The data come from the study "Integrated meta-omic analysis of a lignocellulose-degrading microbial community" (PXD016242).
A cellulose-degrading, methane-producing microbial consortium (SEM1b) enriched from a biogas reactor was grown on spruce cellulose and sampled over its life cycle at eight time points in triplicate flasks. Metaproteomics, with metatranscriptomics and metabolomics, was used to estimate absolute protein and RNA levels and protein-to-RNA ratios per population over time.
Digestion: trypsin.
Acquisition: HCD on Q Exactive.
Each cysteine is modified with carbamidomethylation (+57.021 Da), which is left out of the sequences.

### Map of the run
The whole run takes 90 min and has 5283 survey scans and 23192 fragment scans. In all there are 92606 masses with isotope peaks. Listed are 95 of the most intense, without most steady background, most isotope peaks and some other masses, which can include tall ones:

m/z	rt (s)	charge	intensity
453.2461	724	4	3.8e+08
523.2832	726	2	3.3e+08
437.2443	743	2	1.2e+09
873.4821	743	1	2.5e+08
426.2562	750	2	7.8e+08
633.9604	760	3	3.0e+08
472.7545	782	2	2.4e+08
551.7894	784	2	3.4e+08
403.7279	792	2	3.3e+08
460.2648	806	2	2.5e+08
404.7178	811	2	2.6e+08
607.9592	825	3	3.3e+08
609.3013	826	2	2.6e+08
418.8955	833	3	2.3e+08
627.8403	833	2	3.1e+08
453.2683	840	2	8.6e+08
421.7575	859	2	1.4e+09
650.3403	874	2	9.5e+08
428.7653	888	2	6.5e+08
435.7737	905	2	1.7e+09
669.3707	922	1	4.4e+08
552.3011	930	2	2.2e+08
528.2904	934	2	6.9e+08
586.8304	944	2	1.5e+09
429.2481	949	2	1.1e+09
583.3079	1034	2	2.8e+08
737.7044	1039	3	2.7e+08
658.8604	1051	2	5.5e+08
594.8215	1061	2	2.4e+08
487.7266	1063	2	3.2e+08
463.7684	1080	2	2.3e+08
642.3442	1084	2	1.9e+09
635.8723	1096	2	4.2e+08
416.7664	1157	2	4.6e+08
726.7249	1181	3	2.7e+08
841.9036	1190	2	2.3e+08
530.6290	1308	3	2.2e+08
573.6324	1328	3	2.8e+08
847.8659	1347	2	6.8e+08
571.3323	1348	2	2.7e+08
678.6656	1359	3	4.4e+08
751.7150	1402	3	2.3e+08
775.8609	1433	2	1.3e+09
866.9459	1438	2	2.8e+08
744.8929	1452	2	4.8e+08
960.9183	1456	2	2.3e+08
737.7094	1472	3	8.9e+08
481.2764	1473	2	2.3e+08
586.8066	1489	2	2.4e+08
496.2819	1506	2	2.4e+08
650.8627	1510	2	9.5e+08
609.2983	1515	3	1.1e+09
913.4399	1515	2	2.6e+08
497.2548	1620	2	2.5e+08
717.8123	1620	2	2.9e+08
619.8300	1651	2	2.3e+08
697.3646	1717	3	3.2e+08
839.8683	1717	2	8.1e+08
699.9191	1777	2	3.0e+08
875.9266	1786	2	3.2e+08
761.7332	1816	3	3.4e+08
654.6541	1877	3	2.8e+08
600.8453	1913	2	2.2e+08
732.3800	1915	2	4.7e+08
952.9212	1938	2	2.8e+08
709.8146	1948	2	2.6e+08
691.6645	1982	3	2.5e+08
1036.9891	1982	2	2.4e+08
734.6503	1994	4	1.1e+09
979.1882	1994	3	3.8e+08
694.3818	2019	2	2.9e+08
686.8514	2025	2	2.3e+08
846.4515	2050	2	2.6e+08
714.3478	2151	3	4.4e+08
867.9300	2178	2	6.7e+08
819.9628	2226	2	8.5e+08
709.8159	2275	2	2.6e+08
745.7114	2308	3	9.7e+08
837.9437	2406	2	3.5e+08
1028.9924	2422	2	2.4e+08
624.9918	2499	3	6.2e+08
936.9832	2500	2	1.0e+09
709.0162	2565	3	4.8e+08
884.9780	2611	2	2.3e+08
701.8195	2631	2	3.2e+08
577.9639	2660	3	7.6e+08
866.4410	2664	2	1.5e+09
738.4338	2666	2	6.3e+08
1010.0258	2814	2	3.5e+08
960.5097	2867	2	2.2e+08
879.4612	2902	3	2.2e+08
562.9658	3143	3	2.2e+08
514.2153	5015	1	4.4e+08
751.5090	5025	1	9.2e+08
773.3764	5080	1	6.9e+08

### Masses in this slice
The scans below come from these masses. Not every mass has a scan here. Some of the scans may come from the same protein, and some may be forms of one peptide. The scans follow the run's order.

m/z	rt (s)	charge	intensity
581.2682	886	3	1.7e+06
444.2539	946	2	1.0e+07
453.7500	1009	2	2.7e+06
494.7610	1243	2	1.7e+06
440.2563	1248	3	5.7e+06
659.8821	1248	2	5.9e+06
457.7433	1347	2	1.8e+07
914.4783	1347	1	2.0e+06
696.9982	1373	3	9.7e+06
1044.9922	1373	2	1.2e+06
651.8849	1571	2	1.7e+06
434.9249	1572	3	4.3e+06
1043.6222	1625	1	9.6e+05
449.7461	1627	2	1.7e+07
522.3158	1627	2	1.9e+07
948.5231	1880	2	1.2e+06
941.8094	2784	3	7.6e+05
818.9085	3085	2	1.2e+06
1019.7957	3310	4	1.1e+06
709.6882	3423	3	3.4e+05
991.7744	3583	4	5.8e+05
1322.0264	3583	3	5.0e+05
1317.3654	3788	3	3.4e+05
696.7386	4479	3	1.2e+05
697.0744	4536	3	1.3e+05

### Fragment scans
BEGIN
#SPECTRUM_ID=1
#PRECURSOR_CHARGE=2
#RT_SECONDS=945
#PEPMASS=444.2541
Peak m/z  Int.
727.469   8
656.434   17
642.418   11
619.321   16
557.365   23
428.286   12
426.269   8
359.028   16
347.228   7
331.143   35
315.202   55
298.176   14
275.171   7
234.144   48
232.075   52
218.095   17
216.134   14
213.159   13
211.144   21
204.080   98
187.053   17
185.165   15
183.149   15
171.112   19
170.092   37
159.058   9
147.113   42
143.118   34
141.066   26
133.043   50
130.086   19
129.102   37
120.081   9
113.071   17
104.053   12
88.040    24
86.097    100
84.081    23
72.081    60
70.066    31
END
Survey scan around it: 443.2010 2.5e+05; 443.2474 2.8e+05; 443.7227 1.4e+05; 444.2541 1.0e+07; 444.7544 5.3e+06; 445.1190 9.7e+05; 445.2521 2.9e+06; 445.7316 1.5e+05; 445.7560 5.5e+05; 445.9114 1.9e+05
Fragment assignments:
mz,ion
147.11,y(1)
234.14,y(2)
347.23,y(3)
557.37,y(5)
656.43,y(6)
727.47,y(7)
232.08,b(2)
331.14,b(3)
129.10,y(1)-H2O
130.09,y(1)-NH3
216.13,y(2)-H2O
426.27,y(4)-H2O
133.04,a(1)
204.08,a(2)
143.12,internal-AV-CO
171.11,internal-AV
183.15,internal-LP-CO
185.17,internal-VL-CO
211.14,internal-LP
213.16,internal-VL
298.18,internal-PLS
70.07,imm(P)
72.08,imm(V)
84.08,imm(K-NH3)
86.10,imm(L/I)
Leading candidate: CAVLPLSK [99%]
Protein: Glycine--tRNA ligase (glyQS, F4LW59, Tepidanaerobacter acetatoxydans)

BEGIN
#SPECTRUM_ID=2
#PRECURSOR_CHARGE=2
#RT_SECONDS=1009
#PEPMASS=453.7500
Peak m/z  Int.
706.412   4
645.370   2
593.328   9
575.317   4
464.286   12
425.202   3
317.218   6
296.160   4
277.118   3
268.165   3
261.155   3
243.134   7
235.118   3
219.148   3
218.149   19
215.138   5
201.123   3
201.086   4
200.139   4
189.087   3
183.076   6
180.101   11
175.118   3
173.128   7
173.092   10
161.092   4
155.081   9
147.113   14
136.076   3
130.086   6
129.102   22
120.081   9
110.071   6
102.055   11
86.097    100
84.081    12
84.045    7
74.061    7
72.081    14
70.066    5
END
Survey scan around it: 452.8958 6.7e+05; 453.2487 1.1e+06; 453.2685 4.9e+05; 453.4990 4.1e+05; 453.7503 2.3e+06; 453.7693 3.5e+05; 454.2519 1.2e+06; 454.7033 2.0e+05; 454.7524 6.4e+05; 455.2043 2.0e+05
Fragment assignments:
mz,ion
147.11,y(1)
464.29,y(4)
593.33,y(5)
243.13,b(2)
129.10,y(1)-H2O
130.09,y(1)-NH3
575.32,y(5)-H2O
296.16,b(3)-H2O
425.20,b(4)-H2O
102.06,a(1)
215.14,a(2)
173.09,internal-AE-CO
183.08,internal-AE-H2O
201.09,internal-AE
84.05,imm(E-H2O)
84.08,imm(K-NH3)
86.10,imm(L/I)
120.08,imm(F)
Leading candidate: ELAELFGK [80%]; alternatively other [20%]
Protein: Uncharacterized protein (COPRO5265_0626, B5Y884, Coprothermobacter proteolyticus), if the peptide is right

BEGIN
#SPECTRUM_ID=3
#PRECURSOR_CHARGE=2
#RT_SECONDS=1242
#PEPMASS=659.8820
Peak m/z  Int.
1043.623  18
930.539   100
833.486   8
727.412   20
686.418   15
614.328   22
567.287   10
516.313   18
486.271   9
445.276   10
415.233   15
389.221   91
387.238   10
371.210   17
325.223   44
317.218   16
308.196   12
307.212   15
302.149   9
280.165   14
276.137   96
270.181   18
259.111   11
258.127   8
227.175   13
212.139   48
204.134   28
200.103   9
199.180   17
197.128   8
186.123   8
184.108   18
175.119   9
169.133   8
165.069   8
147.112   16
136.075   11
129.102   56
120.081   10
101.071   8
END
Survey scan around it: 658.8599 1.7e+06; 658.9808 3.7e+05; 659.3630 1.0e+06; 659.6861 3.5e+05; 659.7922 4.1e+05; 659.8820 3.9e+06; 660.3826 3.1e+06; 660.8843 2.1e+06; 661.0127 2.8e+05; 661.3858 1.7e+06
Fragment assignments:
mz,ion
147.11,y(1)
204.13,y(2)
317.22,y(3)
445.28,y(4)
516.31,y(5)
686.42,y(7)
833.49,y(8)
930.54,y(9)
1043.62,y(10)
276.14,b(2)
389.22,b(3)
486.27,b(4)
129.10,y(1)-H2O
186.12,y(2)-H2O
212.14,b(2)-CH4SO
258.13,b(2)-H2O
259.11,b(2)-NH3
325.22,b(3)-CH4SO
371.21,b(3)-H2O
200.10,internal-AQ
302.15,internal-PFG
415.23,internal-LPFG
614.33,internal-PFGIAQ
101.07,imm(Q)
120.08,imm(F)
Leading candidate: M(ox)KLPFGIAQIGK [99%]
Protein: Glycine--tRNA ligase (glyQS, F4LW59, Tepidanaerobacter acetatoxydans)

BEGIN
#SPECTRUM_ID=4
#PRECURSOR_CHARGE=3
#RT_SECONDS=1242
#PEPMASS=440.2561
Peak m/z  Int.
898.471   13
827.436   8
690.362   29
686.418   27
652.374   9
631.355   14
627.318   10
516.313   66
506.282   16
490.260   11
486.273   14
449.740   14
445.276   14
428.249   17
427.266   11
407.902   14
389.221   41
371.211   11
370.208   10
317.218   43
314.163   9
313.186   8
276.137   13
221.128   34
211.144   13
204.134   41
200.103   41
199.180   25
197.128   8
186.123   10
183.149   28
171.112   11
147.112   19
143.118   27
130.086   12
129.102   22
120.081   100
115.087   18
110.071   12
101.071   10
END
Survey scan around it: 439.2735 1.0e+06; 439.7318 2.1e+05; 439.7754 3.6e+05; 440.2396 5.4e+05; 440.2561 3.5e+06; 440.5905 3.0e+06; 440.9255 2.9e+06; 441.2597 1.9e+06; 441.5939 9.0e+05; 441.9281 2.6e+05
The same neutral mass as scan 3, at another charge and at about the same time. Shared peaks include that scan's b(3), b(4), y(1), y(2), y(3), y(4), y(5) and y(7).
Fragment assignments:
mz,ion
147.11,y(1)
204.13,y(2)
317.22,y(3)
445.28,y(4)
516.31,y(5)
686.42,y(7)
276.14,b(2)
389.22,b(3)
486.27,b(4)
690.36,b(6)
129.10,y(1)-H2O
130.09,y(1)-NH3
186.12,y(2)-H2O
427.27,y(4)-H2O
428.25,y(4)-NH3
371.21,b(3)-H2O
143.12,internal-GI-CO
171.11,internal-GI
183.15,internal-LP-CO
200.10,internal-AQ
211.14,internal-LP
313.19,internal-IAQ
370.21,internal-GIAQ
101.07,imm(Q)
120.08,imm(F)
Leading candidate: M(ox)KLPFGIAQIGK [99%]
Protein: Glycine--tRNA ligase (glyQS, F4LW59, Tepidanaerobacter acetatoxydans)

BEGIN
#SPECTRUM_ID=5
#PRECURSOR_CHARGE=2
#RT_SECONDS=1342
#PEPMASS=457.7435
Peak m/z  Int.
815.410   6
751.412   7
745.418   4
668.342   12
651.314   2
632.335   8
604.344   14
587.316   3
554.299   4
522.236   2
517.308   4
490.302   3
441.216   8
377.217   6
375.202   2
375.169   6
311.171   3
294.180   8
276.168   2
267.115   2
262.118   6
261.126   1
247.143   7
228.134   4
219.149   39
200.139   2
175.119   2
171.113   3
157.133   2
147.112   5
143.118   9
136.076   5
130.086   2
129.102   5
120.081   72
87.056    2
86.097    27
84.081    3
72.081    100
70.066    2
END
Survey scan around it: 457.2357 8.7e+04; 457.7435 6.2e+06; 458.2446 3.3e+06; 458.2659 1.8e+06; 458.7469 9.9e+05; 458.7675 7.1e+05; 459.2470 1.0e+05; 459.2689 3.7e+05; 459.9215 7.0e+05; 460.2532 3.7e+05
Fragment assignments:
mz,ion
147.11,y(1)
294.18,y(2)
441.22,y(3)
554.30,y(4)
668.34,y(5)
815.41,y(6)
247.14,b(2)
129.10,y(1)-H2O
130.09,y(1)-NH3
276.17,y(2)-H2O
377.22,y(3)-CH4SO
490.30,y(4)-CH4SO
604.34,y(5)-CH4SO
651.31,y(5)-NH3
751.41,y(6)-CH4SO
219.15,a(2)
200.14,internal-NL-CO
228.13,internal-NL
261.13,internal-LM(ox)
262.12,internal-FN
375.17,internal-NLM(ox)
375.20,internal-FNL
522.24,internal-FNLM(ox)
72.08,imm(V)
84.08,imm(K-NH3)
86.10,imm(L/I)
87.06,imm(N)
120.08,imm(F)
Leading candidate: VFNLM(ox)FK [99%]
Protein: Glycine--tRNA ligase (glyQS, F4LW59, Tepidanaerobacter acetatoxydans)

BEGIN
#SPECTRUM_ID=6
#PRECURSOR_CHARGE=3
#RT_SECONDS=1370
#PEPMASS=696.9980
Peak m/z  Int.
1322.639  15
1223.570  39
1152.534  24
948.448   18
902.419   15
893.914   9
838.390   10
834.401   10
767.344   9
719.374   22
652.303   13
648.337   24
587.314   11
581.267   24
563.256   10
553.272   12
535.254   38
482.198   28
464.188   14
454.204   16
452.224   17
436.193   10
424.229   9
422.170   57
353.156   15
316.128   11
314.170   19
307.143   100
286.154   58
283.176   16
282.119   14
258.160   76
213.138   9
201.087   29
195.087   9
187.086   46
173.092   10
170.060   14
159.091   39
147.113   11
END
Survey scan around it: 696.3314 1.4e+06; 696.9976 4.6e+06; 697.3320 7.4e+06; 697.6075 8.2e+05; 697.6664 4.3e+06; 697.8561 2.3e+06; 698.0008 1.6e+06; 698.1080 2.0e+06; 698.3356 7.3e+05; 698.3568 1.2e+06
Fragment assignments:
mz,ion
147.11,y(1)
307.14,y(2)
422.17,y(3)
535.25,y(4)
648.34,y(5)
719.37,y(6)
834.40,y(7)
948.45,y(8)
1152.53,y(10)
1223.57,y(11)
1322.64,y(12)
902.42,y(17)²⁺
286.15,b(2)
767.34,b(7)
893.91,y(17)-NH3²⁺
258.16,a(2)
173.09,internal-EA-CO
195.09,internal-GH
201.09,internal-EA
282.12,internal-SGH
316.13,internal-WE
353.16,internal-ASGH
159.09,imm(W)
Leading candidate: VWEASGHVAGFNDALIDCK [98%]
Protein: Glycine--tRNA ligase (glyQS, F4LW59, Tepidanaerobacter acetatoxydans)

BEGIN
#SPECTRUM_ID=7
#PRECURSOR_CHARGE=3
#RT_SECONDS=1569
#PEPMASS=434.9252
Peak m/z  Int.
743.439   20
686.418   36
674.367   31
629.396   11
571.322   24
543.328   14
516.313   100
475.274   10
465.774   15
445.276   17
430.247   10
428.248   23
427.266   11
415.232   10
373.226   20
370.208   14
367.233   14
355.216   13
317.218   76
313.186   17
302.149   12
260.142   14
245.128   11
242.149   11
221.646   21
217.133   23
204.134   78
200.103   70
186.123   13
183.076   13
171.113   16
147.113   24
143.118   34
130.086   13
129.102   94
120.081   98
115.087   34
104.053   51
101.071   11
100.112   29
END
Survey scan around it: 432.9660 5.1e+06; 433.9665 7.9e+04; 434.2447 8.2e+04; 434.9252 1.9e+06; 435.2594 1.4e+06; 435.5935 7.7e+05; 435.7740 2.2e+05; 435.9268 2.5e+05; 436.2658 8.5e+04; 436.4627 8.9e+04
Against scan 4, the neutral mass is about 15.99 Da lighter. Shared peaks include that scan's y(1), y(2), y(3), y(4), y(5) and y(7). Shifted by that mass: scan 4's b(2) to 260.14, b(3) to 373.23, b(6) to 674.37.
Fragment assignments:
mz,ion
147.11,y(1)
204.13,y(2)
317.22,y(3)
445.28,y(4)
516.31,y(5)
629.40,y(6)
686.42,y(7)
465.77,y(9)²⁺
260.14,b(2)
373.23,b(3)
674.37,b(6)
129.10,y(1)-H2O
130.09,y(1)-NH3
186.12,y(2)-H2O
427.27,y(4)-H2O
428.25,y(4)-NH3
355.22,b(3)-H2O
143.12,internal-GI-CO
171.11,internal-GI
200.10,internal-AQ
217.13,internal-PF-CO
242.15,internal-QI
245.13,internal-PF
302.15,internal-PFG
313.19,internal-IAQ
370.21,internal-GIAQ
415.23,internal-LPFG
101.07,imm(Q)
104.05,imm(M)
120.08,imm(F)
Leading candidate: MKLPFGIAQIGK [99%]
Protein: Glycine--tRNA ligase (glyQS, F4LW59, Tepidanaerobacter acetatoxydans)

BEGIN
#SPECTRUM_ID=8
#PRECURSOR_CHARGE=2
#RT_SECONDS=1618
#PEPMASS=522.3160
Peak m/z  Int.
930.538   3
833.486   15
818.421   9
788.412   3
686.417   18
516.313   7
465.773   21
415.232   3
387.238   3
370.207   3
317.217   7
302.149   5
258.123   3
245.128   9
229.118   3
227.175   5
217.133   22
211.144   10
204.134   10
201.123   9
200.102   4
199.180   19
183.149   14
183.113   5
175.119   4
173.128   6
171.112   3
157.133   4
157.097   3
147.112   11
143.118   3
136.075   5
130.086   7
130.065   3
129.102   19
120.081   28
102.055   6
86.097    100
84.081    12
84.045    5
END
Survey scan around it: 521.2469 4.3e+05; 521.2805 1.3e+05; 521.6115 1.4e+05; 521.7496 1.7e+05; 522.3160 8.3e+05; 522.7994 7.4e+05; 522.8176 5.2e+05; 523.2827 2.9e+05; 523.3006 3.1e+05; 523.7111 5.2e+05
Against scan 7, this peptide measures about 259.14 Da lighter. Shared peaks include that scan's y(1), y(2), y(3), y(5), y(7) and y(9)²⁺. Moved by the same mass: scan 7's b(6) to 415.23 (b(4) here).
Fragment assignments:
mz,ion
147.11,y(1)
204.13,y(2)
317.22,y(3)
516.31,y(5)
686.42,y(7)
833.49,y(8)
930.54,y(9)
465.77,y(9)²⁺
211.14,b(2)
415.23,b(4)
129.10,y(1)-H2O
130.09,y(1)-NH3
183.15,a(2)
387.24,a(4)
143.12,internal-GI-CO
171.11,internal-GI
200.10,internal-AQ
217.13,internal-PF-CO
245.13,internal-PF
302.15,internal-PFG
370.21,internal-GIAQ
84.05,imm(Q-NH3)
84.08,imm(K-NH3)
86.10,imm(L/I)
120.08,imm(F)
Leading candidate: LPFGIAQIGK [99%]
Protein: Glycine--tRNA ligase (glyQS, F4LW59, Tepidanaerobacter acetatoxydans)

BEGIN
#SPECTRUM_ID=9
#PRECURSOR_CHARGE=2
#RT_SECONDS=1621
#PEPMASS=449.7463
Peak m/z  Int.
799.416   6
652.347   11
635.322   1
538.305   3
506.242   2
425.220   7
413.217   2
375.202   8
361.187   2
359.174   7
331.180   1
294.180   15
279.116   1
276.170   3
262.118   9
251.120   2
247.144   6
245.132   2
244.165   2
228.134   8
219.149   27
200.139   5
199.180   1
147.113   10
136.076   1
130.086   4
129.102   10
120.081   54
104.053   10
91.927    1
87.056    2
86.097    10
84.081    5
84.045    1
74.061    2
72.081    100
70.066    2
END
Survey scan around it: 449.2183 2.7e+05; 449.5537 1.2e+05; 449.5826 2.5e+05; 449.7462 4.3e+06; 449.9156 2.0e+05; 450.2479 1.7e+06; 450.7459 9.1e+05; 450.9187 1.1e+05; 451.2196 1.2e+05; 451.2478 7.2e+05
Relative to scan 5, this peptide measures about 15.99 Da lighter. Shared peaks include that scan's b(2), y(1) and y(2). Shifted by that mass: that scan's y(3) to 425.22, y(4) to 538.31, y(5) to 652.35, y(6) to 799.42.
Fragment assignments:
mz,ion
147.11,y(1)
294.18,y(2)
425.22,y(3)
538.31,y(4)
652.35,y(5)
799.42,y(6)
247.14,b(2)
361.19,b(3)
129.10,y(1)-H2O
130.09,y(1)-NH3
276.17,y(2)-H2O
635.32,y(5)-NH3
219.15,a(2)
200.14,internal-NL-CO
228.13,internal-NL
245.13,internal-LM
251.12,internal-MF-CO
262.12,internal-FN
279.12,internal-MF
359.17,internal-NLM
375.20,internal-FNL
506.24,internal-FNLM
72.08,imm(V)
84.08,imm(K-NH3)
86.10,imm(L/I)
87.06,imm(N)
104.05,imm(M)
120.08,imm(F)
Leading candidate: VFNLMFK [99%]
Protein: Glycine--tRNA ligase (glyQS, F4LW59, Tepidanaerobacter acetatoxydans)

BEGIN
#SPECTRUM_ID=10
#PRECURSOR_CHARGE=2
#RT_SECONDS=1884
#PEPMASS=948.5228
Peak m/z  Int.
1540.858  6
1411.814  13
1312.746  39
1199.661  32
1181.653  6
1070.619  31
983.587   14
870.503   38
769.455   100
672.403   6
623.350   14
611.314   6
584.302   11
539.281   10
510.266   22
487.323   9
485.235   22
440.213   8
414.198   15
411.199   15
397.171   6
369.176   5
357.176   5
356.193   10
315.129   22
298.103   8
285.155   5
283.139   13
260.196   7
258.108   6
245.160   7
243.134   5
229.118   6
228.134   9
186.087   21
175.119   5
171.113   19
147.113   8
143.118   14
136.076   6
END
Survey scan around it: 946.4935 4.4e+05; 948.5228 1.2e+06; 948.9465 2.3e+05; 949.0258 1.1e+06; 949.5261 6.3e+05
Fragment assignments:
mz,ion
147.11,y(1)
260.20,y(2)
487.32,y(4)
672.40,y(6)
769.46,y(7)
870.50,y(8)
983.59,y(9)
1070.62,y(10)
1199.66,y(11)
1312.75,y(12)
1411.81,y(13)
1540.86,y(14)
171.11,b(2)
228.13,b(3)
356.19,b(4)
485.24,b(5)
584.30,b(6)
1181.65,y(11)-H2O
143.12,a(2)
186.09,internal-GQ
229.12,internal-EV
243.13,internal-LE
258.11,internal-QE
283.14,internal-PGQ
285.16,internal-VGQ
315.13,internal-GQE
357.18,internal-QEV
411.20,internal-PGQQ
414.20,internal-VGQE
510.27,internal-PGQQV
623.35,internal-PGQQVI
Leading candidate: AVGQEVLESLTPGQQVIK [99%]
Protein: Signal recognition particle protein (ffh, A3DDH6, Acetivibrio thermocellus)

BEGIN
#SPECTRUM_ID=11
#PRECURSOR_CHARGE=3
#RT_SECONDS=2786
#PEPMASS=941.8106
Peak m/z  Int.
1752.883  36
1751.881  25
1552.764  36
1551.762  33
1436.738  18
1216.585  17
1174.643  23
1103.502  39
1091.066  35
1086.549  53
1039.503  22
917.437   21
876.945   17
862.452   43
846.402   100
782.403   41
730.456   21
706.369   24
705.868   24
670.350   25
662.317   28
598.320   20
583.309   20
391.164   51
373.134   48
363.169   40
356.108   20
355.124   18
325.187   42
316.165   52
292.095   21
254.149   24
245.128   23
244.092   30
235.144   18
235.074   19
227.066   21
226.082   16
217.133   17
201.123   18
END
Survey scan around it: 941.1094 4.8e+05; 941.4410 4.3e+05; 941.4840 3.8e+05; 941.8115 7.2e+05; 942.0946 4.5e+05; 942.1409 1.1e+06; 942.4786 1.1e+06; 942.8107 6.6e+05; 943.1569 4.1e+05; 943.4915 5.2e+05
Fragment assignments:
mz,ion
730.46,y(6)
1174.64,y(10)
1436.74,y(12)
1551.76,y(13)
244.09,b(2)
373.13,b(3)
226.08,b(2)-H2O
227.07,b(2)-NH3
355.12,b(3)-H2O
356.11,b(3)-NH3
316.17,internal-PFA
1552.76,y(13) 13C
Leading candidate: QDEIGTPFAVTIDFDSLEDNKVTIR [90%]
Protein: Glycine--tRNA ligase (glyQS, F4LW59, Tepidanaerobacter acetatoxydans)

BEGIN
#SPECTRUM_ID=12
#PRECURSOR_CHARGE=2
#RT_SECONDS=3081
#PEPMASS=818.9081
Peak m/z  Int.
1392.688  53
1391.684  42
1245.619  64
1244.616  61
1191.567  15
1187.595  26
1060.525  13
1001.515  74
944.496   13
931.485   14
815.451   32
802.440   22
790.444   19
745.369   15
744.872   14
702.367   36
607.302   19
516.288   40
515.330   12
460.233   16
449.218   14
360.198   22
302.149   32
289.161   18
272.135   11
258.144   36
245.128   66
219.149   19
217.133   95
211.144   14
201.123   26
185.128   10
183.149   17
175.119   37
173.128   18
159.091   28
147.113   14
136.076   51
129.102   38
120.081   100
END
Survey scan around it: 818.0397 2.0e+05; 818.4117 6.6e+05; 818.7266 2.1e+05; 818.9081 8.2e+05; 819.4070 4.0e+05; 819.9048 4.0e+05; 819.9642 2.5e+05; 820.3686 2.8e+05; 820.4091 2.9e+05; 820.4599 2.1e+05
Fragment assignments:
mz,ion
175.12,y(1)
289.16,y(2)
360.20,y(3)
516.29,y(5)
702.37,y(6)
815.45,y(7)
944.50,y(8)
1001.52,y(9)
1187.60,y(10)
1244.62,y(11)
1391.68,y(12)
744.87,y(13)²⁺
245.13,b(2)
449.22,b(4)
272.14,y(2)-NH3
217.13,a(2)
302.15,internal-PFG
120.08,imm(F)
159.09,imm(W)
745.37,y(13)²⁺ 13C
1245.62,y(11) 13C
1392.69,y(12) 13C
Leading candidate: FPFGWGELWGVANR selected as M+1 [99%]
Protein: Glycine--tRNA ligase (glyQS, F4LW59, Tepidanaerobacter acetatoxydans)

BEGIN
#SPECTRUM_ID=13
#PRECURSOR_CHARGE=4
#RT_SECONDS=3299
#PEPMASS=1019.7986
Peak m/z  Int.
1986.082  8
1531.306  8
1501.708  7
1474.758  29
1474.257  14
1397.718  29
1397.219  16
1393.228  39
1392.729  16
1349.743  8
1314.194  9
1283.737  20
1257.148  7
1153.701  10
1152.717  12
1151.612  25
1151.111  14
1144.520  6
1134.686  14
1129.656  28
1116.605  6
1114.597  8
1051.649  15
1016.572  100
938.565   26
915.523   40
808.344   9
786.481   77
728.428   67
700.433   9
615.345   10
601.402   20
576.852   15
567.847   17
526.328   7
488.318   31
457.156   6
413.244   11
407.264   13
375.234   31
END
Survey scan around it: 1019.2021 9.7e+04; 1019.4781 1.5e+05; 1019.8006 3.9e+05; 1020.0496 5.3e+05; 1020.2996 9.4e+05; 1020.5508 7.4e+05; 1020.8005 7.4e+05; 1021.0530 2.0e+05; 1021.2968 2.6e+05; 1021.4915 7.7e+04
Fragment assignments:
mz,ion
375.23,y(3)
488.32,y(4)
601.40,y(5)
786.48,y(7)
915.52,y(8)
1016.57,y(9)
1129.66,y(10)
1349.74,y(12)
1986.08,y(18)
1397.22,y(25)²⁺
615.35,b(6)
728.43,b(7)
413.24,b(8)²⁺
938.57,b(9)
1051.65,b(10)
526.33,b(10)²⁺
576.85,b(11)²⁺
1283.74,b(12)
1151.11,b(21)²⁺
1257.15,b(23)²⁺
1392.73,b(26)²⁺
1474.26,b(27)²⁺
1134.69,b(11)-H2O
567.85,b(11)-H2O²⁺
700.43,a(7)
457.16,internal-PEDD
1151.61,b(21)²⁺ 13C
1393.23,b(26)²⁺ 13C
1397.72,y(25)²⁺ 13C
1474.76,b(27)²⁺ 13C
Leading candidate: KGSITQLPILTMPEDDITHPIPDLTGYITEGQIILSR [99%]
Protein: V-type ATP synthase beta chain (atpB, I4BW72, Acetomicrobium mobile)

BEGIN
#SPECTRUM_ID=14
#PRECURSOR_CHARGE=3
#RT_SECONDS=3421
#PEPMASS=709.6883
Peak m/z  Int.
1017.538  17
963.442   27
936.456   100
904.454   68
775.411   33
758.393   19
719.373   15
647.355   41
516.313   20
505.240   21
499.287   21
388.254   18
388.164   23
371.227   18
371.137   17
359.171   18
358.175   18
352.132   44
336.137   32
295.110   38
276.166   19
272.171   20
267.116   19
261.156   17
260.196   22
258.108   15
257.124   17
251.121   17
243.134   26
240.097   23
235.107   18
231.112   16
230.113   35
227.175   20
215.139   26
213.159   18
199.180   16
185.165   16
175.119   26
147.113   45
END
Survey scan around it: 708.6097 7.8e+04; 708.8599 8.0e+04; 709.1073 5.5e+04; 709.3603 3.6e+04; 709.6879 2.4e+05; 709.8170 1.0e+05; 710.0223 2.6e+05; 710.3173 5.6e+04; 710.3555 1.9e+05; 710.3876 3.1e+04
Fragment assignments:
mz,ion
147.11,y(1)
260.20,y(2)
388.25,y(3)
516.31,y(4)
647.36,y(5)
775.41,y(6)
904.45,y(7)
1017.54,y(8)
230.11,b(2)
358.18,b(3)
505.24,b(4)
719.37,b(6)
963.44,b(8)
371.23,y(3)-NH3
499.29,y(4)-NH3
215.14,internal-TL
240.10,internal-EQ-H2O
243.13,internal-LE
257.12,internal-QQ
258.11,internal-EQ
388.16,internal-QMQ
Leading candidate: TQQFTLEDFLEQMQQIK [99%]
Protein: Signal recognition particle protein (ffh, A3DDH6, Acetivibrio thermocellus)

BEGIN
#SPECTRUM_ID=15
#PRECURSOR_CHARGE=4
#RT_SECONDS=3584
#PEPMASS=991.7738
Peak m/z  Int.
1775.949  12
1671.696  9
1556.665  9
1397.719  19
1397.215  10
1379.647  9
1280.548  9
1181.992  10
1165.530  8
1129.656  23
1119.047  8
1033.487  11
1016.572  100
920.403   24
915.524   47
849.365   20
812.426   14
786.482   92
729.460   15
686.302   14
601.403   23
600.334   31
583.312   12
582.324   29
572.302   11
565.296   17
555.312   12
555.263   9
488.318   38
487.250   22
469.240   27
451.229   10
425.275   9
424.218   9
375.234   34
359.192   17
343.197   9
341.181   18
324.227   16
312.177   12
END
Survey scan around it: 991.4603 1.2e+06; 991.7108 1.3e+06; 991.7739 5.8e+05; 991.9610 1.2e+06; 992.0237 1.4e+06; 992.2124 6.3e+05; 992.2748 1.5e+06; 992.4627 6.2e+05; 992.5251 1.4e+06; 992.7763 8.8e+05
Compared with scan 13, this peptide measures about 112.10 Da lighter. The peaks in common include scan 13's y(3), y(4), y(5), y(7), y(8), y(9), y(10) and y(25)²⁺.
Fragment assignments:
mz,ion
375.23,y(3)
488.32,y(4)
601.40,y(5)
729.46,y(6)
786.48,y(7)
915.52,y(8)
1016.57,y(9)
1129.66,y(10)
1775.95,y(16)
1397.22,y(25)²⁺
359.19,b(4)
487.25,b(5)
600.33,b(6)
341.18,b(4)-H2O
469.24,b(5)-H2O
582.32,b(6)-H2O
583.31,b(6)-NH3
324.23,internal-LPI
343.20,internal-ITQ
425.28,internal-PILT
1397.72,y(25)²⁺ 13C
Leading candidate: GSITQLPILTM(ox)PEDDITHPIPDLTGYITEGQIILSR [90%]
Protein: V-type ATP synthase beta chain (atpB, I4BW72, Acetomicrobium mobile)

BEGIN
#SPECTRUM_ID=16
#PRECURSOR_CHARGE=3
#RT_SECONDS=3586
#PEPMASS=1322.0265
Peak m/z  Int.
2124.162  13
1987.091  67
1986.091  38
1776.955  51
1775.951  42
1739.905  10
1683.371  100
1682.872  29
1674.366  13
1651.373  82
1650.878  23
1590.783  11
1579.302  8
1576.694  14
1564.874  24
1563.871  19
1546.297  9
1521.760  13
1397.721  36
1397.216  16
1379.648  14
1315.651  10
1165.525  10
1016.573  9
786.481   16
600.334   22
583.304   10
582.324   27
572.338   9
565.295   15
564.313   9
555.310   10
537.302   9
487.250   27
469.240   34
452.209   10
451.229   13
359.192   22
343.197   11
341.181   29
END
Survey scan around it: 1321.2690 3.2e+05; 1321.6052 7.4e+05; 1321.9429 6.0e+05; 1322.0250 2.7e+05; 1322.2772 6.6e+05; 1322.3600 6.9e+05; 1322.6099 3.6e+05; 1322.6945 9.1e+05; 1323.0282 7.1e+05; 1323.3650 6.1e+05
The same neutral mass as scan 15, at another charge and at about the same time. The peaks in common include scan 15's b(4), b(5), b(6), y(7), y(9), y(16) and y(25)²⁺.
Fragment assignments:
mz,ion
786.48,y(7)
1016.57,y(9)
1563.87,y(14)
1775.95,y(16)
1986.09,y(18)
1397.22,y(25)²⁺
1682.87,y(30)²⁺
359.19,b(4)
487.25,b(5)
600.33,b(6)
1397.72,b(13)
1650.88,y(30)-CH4SO²⁺
1674.37,y(30)-NH3²⁺
341.18,b(4)-H2O
469.24,b(5)-H2O
582.32,b(6)-H2O
583.30,b(6)-NH3
572.34,a(6)
343.20,internal-ITQ
1564.87,y(14) 13C
1651.37,y(30)-CH4SO²⁺ 13C
1683.37,y(30)²⁺ 13C
1776.96,y(16) 13C
1987.09,y(18) 13C
Leading candidate: GSITQLPILTM(ox)PEDDITHPIPDLTGYITEGQIILSR [90%]
Protein: V-type ATP synthase beta chain (atpB, I4BW72, Acetomicrobium mobile)

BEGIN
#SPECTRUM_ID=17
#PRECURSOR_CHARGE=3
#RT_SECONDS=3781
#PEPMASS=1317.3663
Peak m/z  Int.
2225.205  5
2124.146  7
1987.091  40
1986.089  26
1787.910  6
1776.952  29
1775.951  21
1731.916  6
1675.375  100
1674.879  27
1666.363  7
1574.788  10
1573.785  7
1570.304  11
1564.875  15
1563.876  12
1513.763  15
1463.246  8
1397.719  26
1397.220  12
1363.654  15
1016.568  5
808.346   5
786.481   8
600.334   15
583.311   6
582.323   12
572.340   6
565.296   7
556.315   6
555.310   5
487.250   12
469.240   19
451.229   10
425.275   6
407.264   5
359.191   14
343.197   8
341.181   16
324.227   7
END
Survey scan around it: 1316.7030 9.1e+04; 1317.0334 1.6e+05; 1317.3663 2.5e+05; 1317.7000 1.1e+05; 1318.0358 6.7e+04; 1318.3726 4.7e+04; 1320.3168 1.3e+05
Fragment assignments:
mz,ion
786.48,y(7)
1016.57,y(9)
1563.88,y(14)
1775.95,y(16)
1986.09,y(18)
1397.22,y(25)²⁺
1674.88,y(30)²⁺
359.19,b(4)
487.25,b(5)
600.33,b(6)
1666.36,y(30)-NH3²⁺
341.18,b(4)-H2O
469.24,b(5)-H2O
582.32,b(6)-H2O
583.31,b(6)-NH3
572.34,a(6)
324.23,internal-LPI
343.20,internal-ITQ
425.28,internal-PILT
556.32,internal-PILTM
1397.72,y(25)²⁺ 13C
1564.88,y(14) 13C
1675.38,y(30)²⁺ 13C
1776.95,y(16) 13C
1987.09,y(18) 13C
Leading candidate: GSITQLPILTMPEDDITHPIPDLTGYITEGQIILSR selected as M+2 [55%]; alternatively GSITQIPILTMPEDDKTHPIPDLTGYITEGQVILSR selected as M+1 [35%]
Another sequence also explains some of the peaks.
Protein: V-type ATP synthase beta chain (atpB, I4BW72, Acetomicrobium mobile), if the peptide is right

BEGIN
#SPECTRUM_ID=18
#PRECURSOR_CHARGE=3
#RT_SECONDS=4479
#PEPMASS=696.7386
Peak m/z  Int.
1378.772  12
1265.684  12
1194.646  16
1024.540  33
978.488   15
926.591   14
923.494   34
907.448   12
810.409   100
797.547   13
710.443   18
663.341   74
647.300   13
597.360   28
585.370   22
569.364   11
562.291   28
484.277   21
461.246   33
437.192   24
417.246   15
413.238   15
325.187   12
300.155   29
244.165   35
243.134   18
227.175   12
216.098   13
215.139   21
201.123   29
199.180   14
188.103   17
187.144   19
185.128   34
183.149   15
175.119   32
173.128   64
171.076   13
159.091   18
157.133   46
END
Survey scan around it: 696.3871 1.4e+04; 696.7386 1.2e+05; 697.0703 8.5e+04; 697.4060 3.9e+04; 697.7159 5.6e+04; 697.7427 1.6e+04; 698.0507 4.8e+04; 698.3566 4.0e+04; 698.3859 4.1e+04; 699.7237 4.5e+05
Fragment assignments:
mz,ion
175.12,y(1)
461.25,y(4)
562.29,y(5)
663.34,y(6)
810.41,y(7)
923.49,y(8)
1024.54,y(9)
1194.65,y(11)
1265.68,y(12)
1378.77,y(13)
185.13,b(2)
484.28,b(5)
597.36,b(6)
710.44,b(7)
157.13,a(2)
569.36,a(6)
187.14,internal-IT-CO
199.18,internal-II-CO
215.14,internal-IT
227.18,internal-II
243.13,internal-IE
300.16,internal-IEG
413.24,internal-IIEG
Leading candidate: AIIEGLILAGITIFTTGQTR [99%]
Protein: Glycerol-1-phosphate dehydrogenase [NAD(P)+] (egsA1, L7VPB8, Thermoclostridium stercorarium)

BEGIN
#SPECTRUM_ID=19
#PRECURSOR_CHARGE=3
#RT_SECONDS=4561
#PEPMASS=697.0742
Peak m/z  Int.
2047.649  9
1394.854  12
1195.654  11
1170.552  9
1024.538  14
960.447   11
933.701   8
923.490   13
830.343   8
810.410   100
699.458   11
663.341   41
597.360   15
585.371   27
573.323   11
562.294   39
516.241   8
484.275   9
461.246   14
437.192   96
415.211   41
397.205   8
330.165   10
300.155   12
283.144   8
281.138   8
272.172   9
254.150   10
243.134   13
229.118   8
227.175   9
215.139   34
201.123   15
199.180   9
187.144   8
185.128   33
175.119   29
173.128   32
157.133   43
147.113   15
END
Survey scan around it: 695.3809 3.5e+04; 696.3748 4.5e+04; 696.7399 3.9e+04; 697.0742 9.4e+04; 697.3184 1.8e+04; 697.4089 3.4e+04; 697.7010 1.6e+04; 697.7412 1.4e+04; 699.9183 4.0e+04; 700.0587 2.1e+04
Fragment assignments:
mz,ion
175.12,y(1)
461.25,y(4)
562.29,y(5)
663.34,y(6)
810.41,y(7)
923.49,y(8)
1024.54,y(9)
185.13,b(2)
484.28,b(5)
597.36,b(6)
157.13,a(2)
187.14,internal-IT-CO
199.18,internal-II-CO
215.14,internal-IT
227.18,internal-II
243.13,internal-IE
300.16,internal-IEG
Leading candidate: AIIEGLILAGITIFTTGQTR selected as M+1 [99%]
Protein: Glycerol-1-phosphate dehydrogenase [NAD(P)+] (egsA1, L7VPB8, Thermoclostridium stercorarium)

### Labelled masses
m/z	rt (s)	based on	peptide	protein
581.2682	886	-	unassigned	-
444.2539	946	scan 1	CAVLPLSK	glyQS
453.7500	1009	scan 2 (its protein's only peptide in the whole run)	ELAELFGK (uncertain)	Uncharacterized protein (B5Y884), if the peptide is right (rests on one peptide)
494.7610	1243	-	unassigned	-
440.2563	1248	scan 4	M(ox)KLPFGIAQIGK	glyQS
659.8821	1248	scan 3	M(ox)KLPFGIAQIGK	glyQS
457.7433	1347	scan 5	VFNLM(ox)FK	glyQS
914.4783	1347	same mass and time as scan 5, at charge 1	VFNLM(ox)FK	glyQS
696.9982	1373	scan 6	VWEASGHVAGFNDALIDCK	glyQS
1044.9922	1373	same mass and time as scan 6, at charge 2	VWEASGHVAGFNDALIDCK	glyQS
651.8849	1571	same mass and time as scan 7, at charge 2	MKLPFGIAQIGK	glyQS
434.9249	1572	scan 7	MKLPFGIAQIGK	glyQS
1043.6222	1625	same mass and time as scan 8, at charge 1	LPFGIAQIGK	glyQS
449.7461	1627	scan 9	VFNLMFK	glyQS
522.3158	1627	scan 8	LPFGIAQIGK	glyQS
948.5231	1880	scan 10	AVGQEVLESLTPGQQVIK	ffh
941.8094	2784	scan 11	QDEIGTPFAVTIDFDSLEDNKVTIR	glyQS
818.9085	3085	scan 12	FPFGWGELWGVANR selected as M+1	glyQS
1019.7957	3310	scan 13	KGSITQLPILTMPEDDITHPIPDLTGYITEGQIILSR	atpB
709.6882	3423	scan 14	TQQFTLEDFLEQMQQIK	ffh
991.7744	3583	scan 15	GSITQLPILTM(ox)PEDDITHPIPDLTGYITEGQIILSR	atpB
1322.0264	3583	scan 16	GSITQLPILTM(ox)PEDDITHPIPDLTGYITEGQIILSR	atpB
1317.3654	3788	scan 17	GSITQLPILTMPEDDITHPIPDLTGYITEGQIILSR selected as M+2 (uncertain)	atpB, if the peptide is right
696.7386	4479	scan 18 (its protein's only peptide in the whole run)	AIIEGLILAGITIFTTGQTR	egsA1 (rests on one peptide)
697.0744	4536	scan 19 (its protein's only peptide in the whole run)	AIIEGLILAGITIFTTGQTR selected as M+1	egsA1 (rests on one peptide)

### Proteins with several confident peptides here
- Scans 1, 3, 4, 5, 6, 7, 8, 9, 11 and 12: 7 peptides of Glycine--tRNA ligase (glyQS, F4LW59, Tepidanaerobacter acetatoxydans). These scans cover residues 77-95, 147-153, 189-200, 281-294, 368-375 and 411-435 of its 460 residues.
- Scans 10 and 14: 2 peptides of Signal recognition particle protein (ffh, A3DDH6, Acetivibrio thermocellus). These scans cover residues 60-77 and 325-341 of its 446 residues.
- Scans 13, 15 and 16: 2 peptides of V-type ATP synthase beta chain (atpB, I4BW72, Acetomicrobium mobile). These scans cover residues 296-332 of its 474 residues. Scan 17 may belong here too.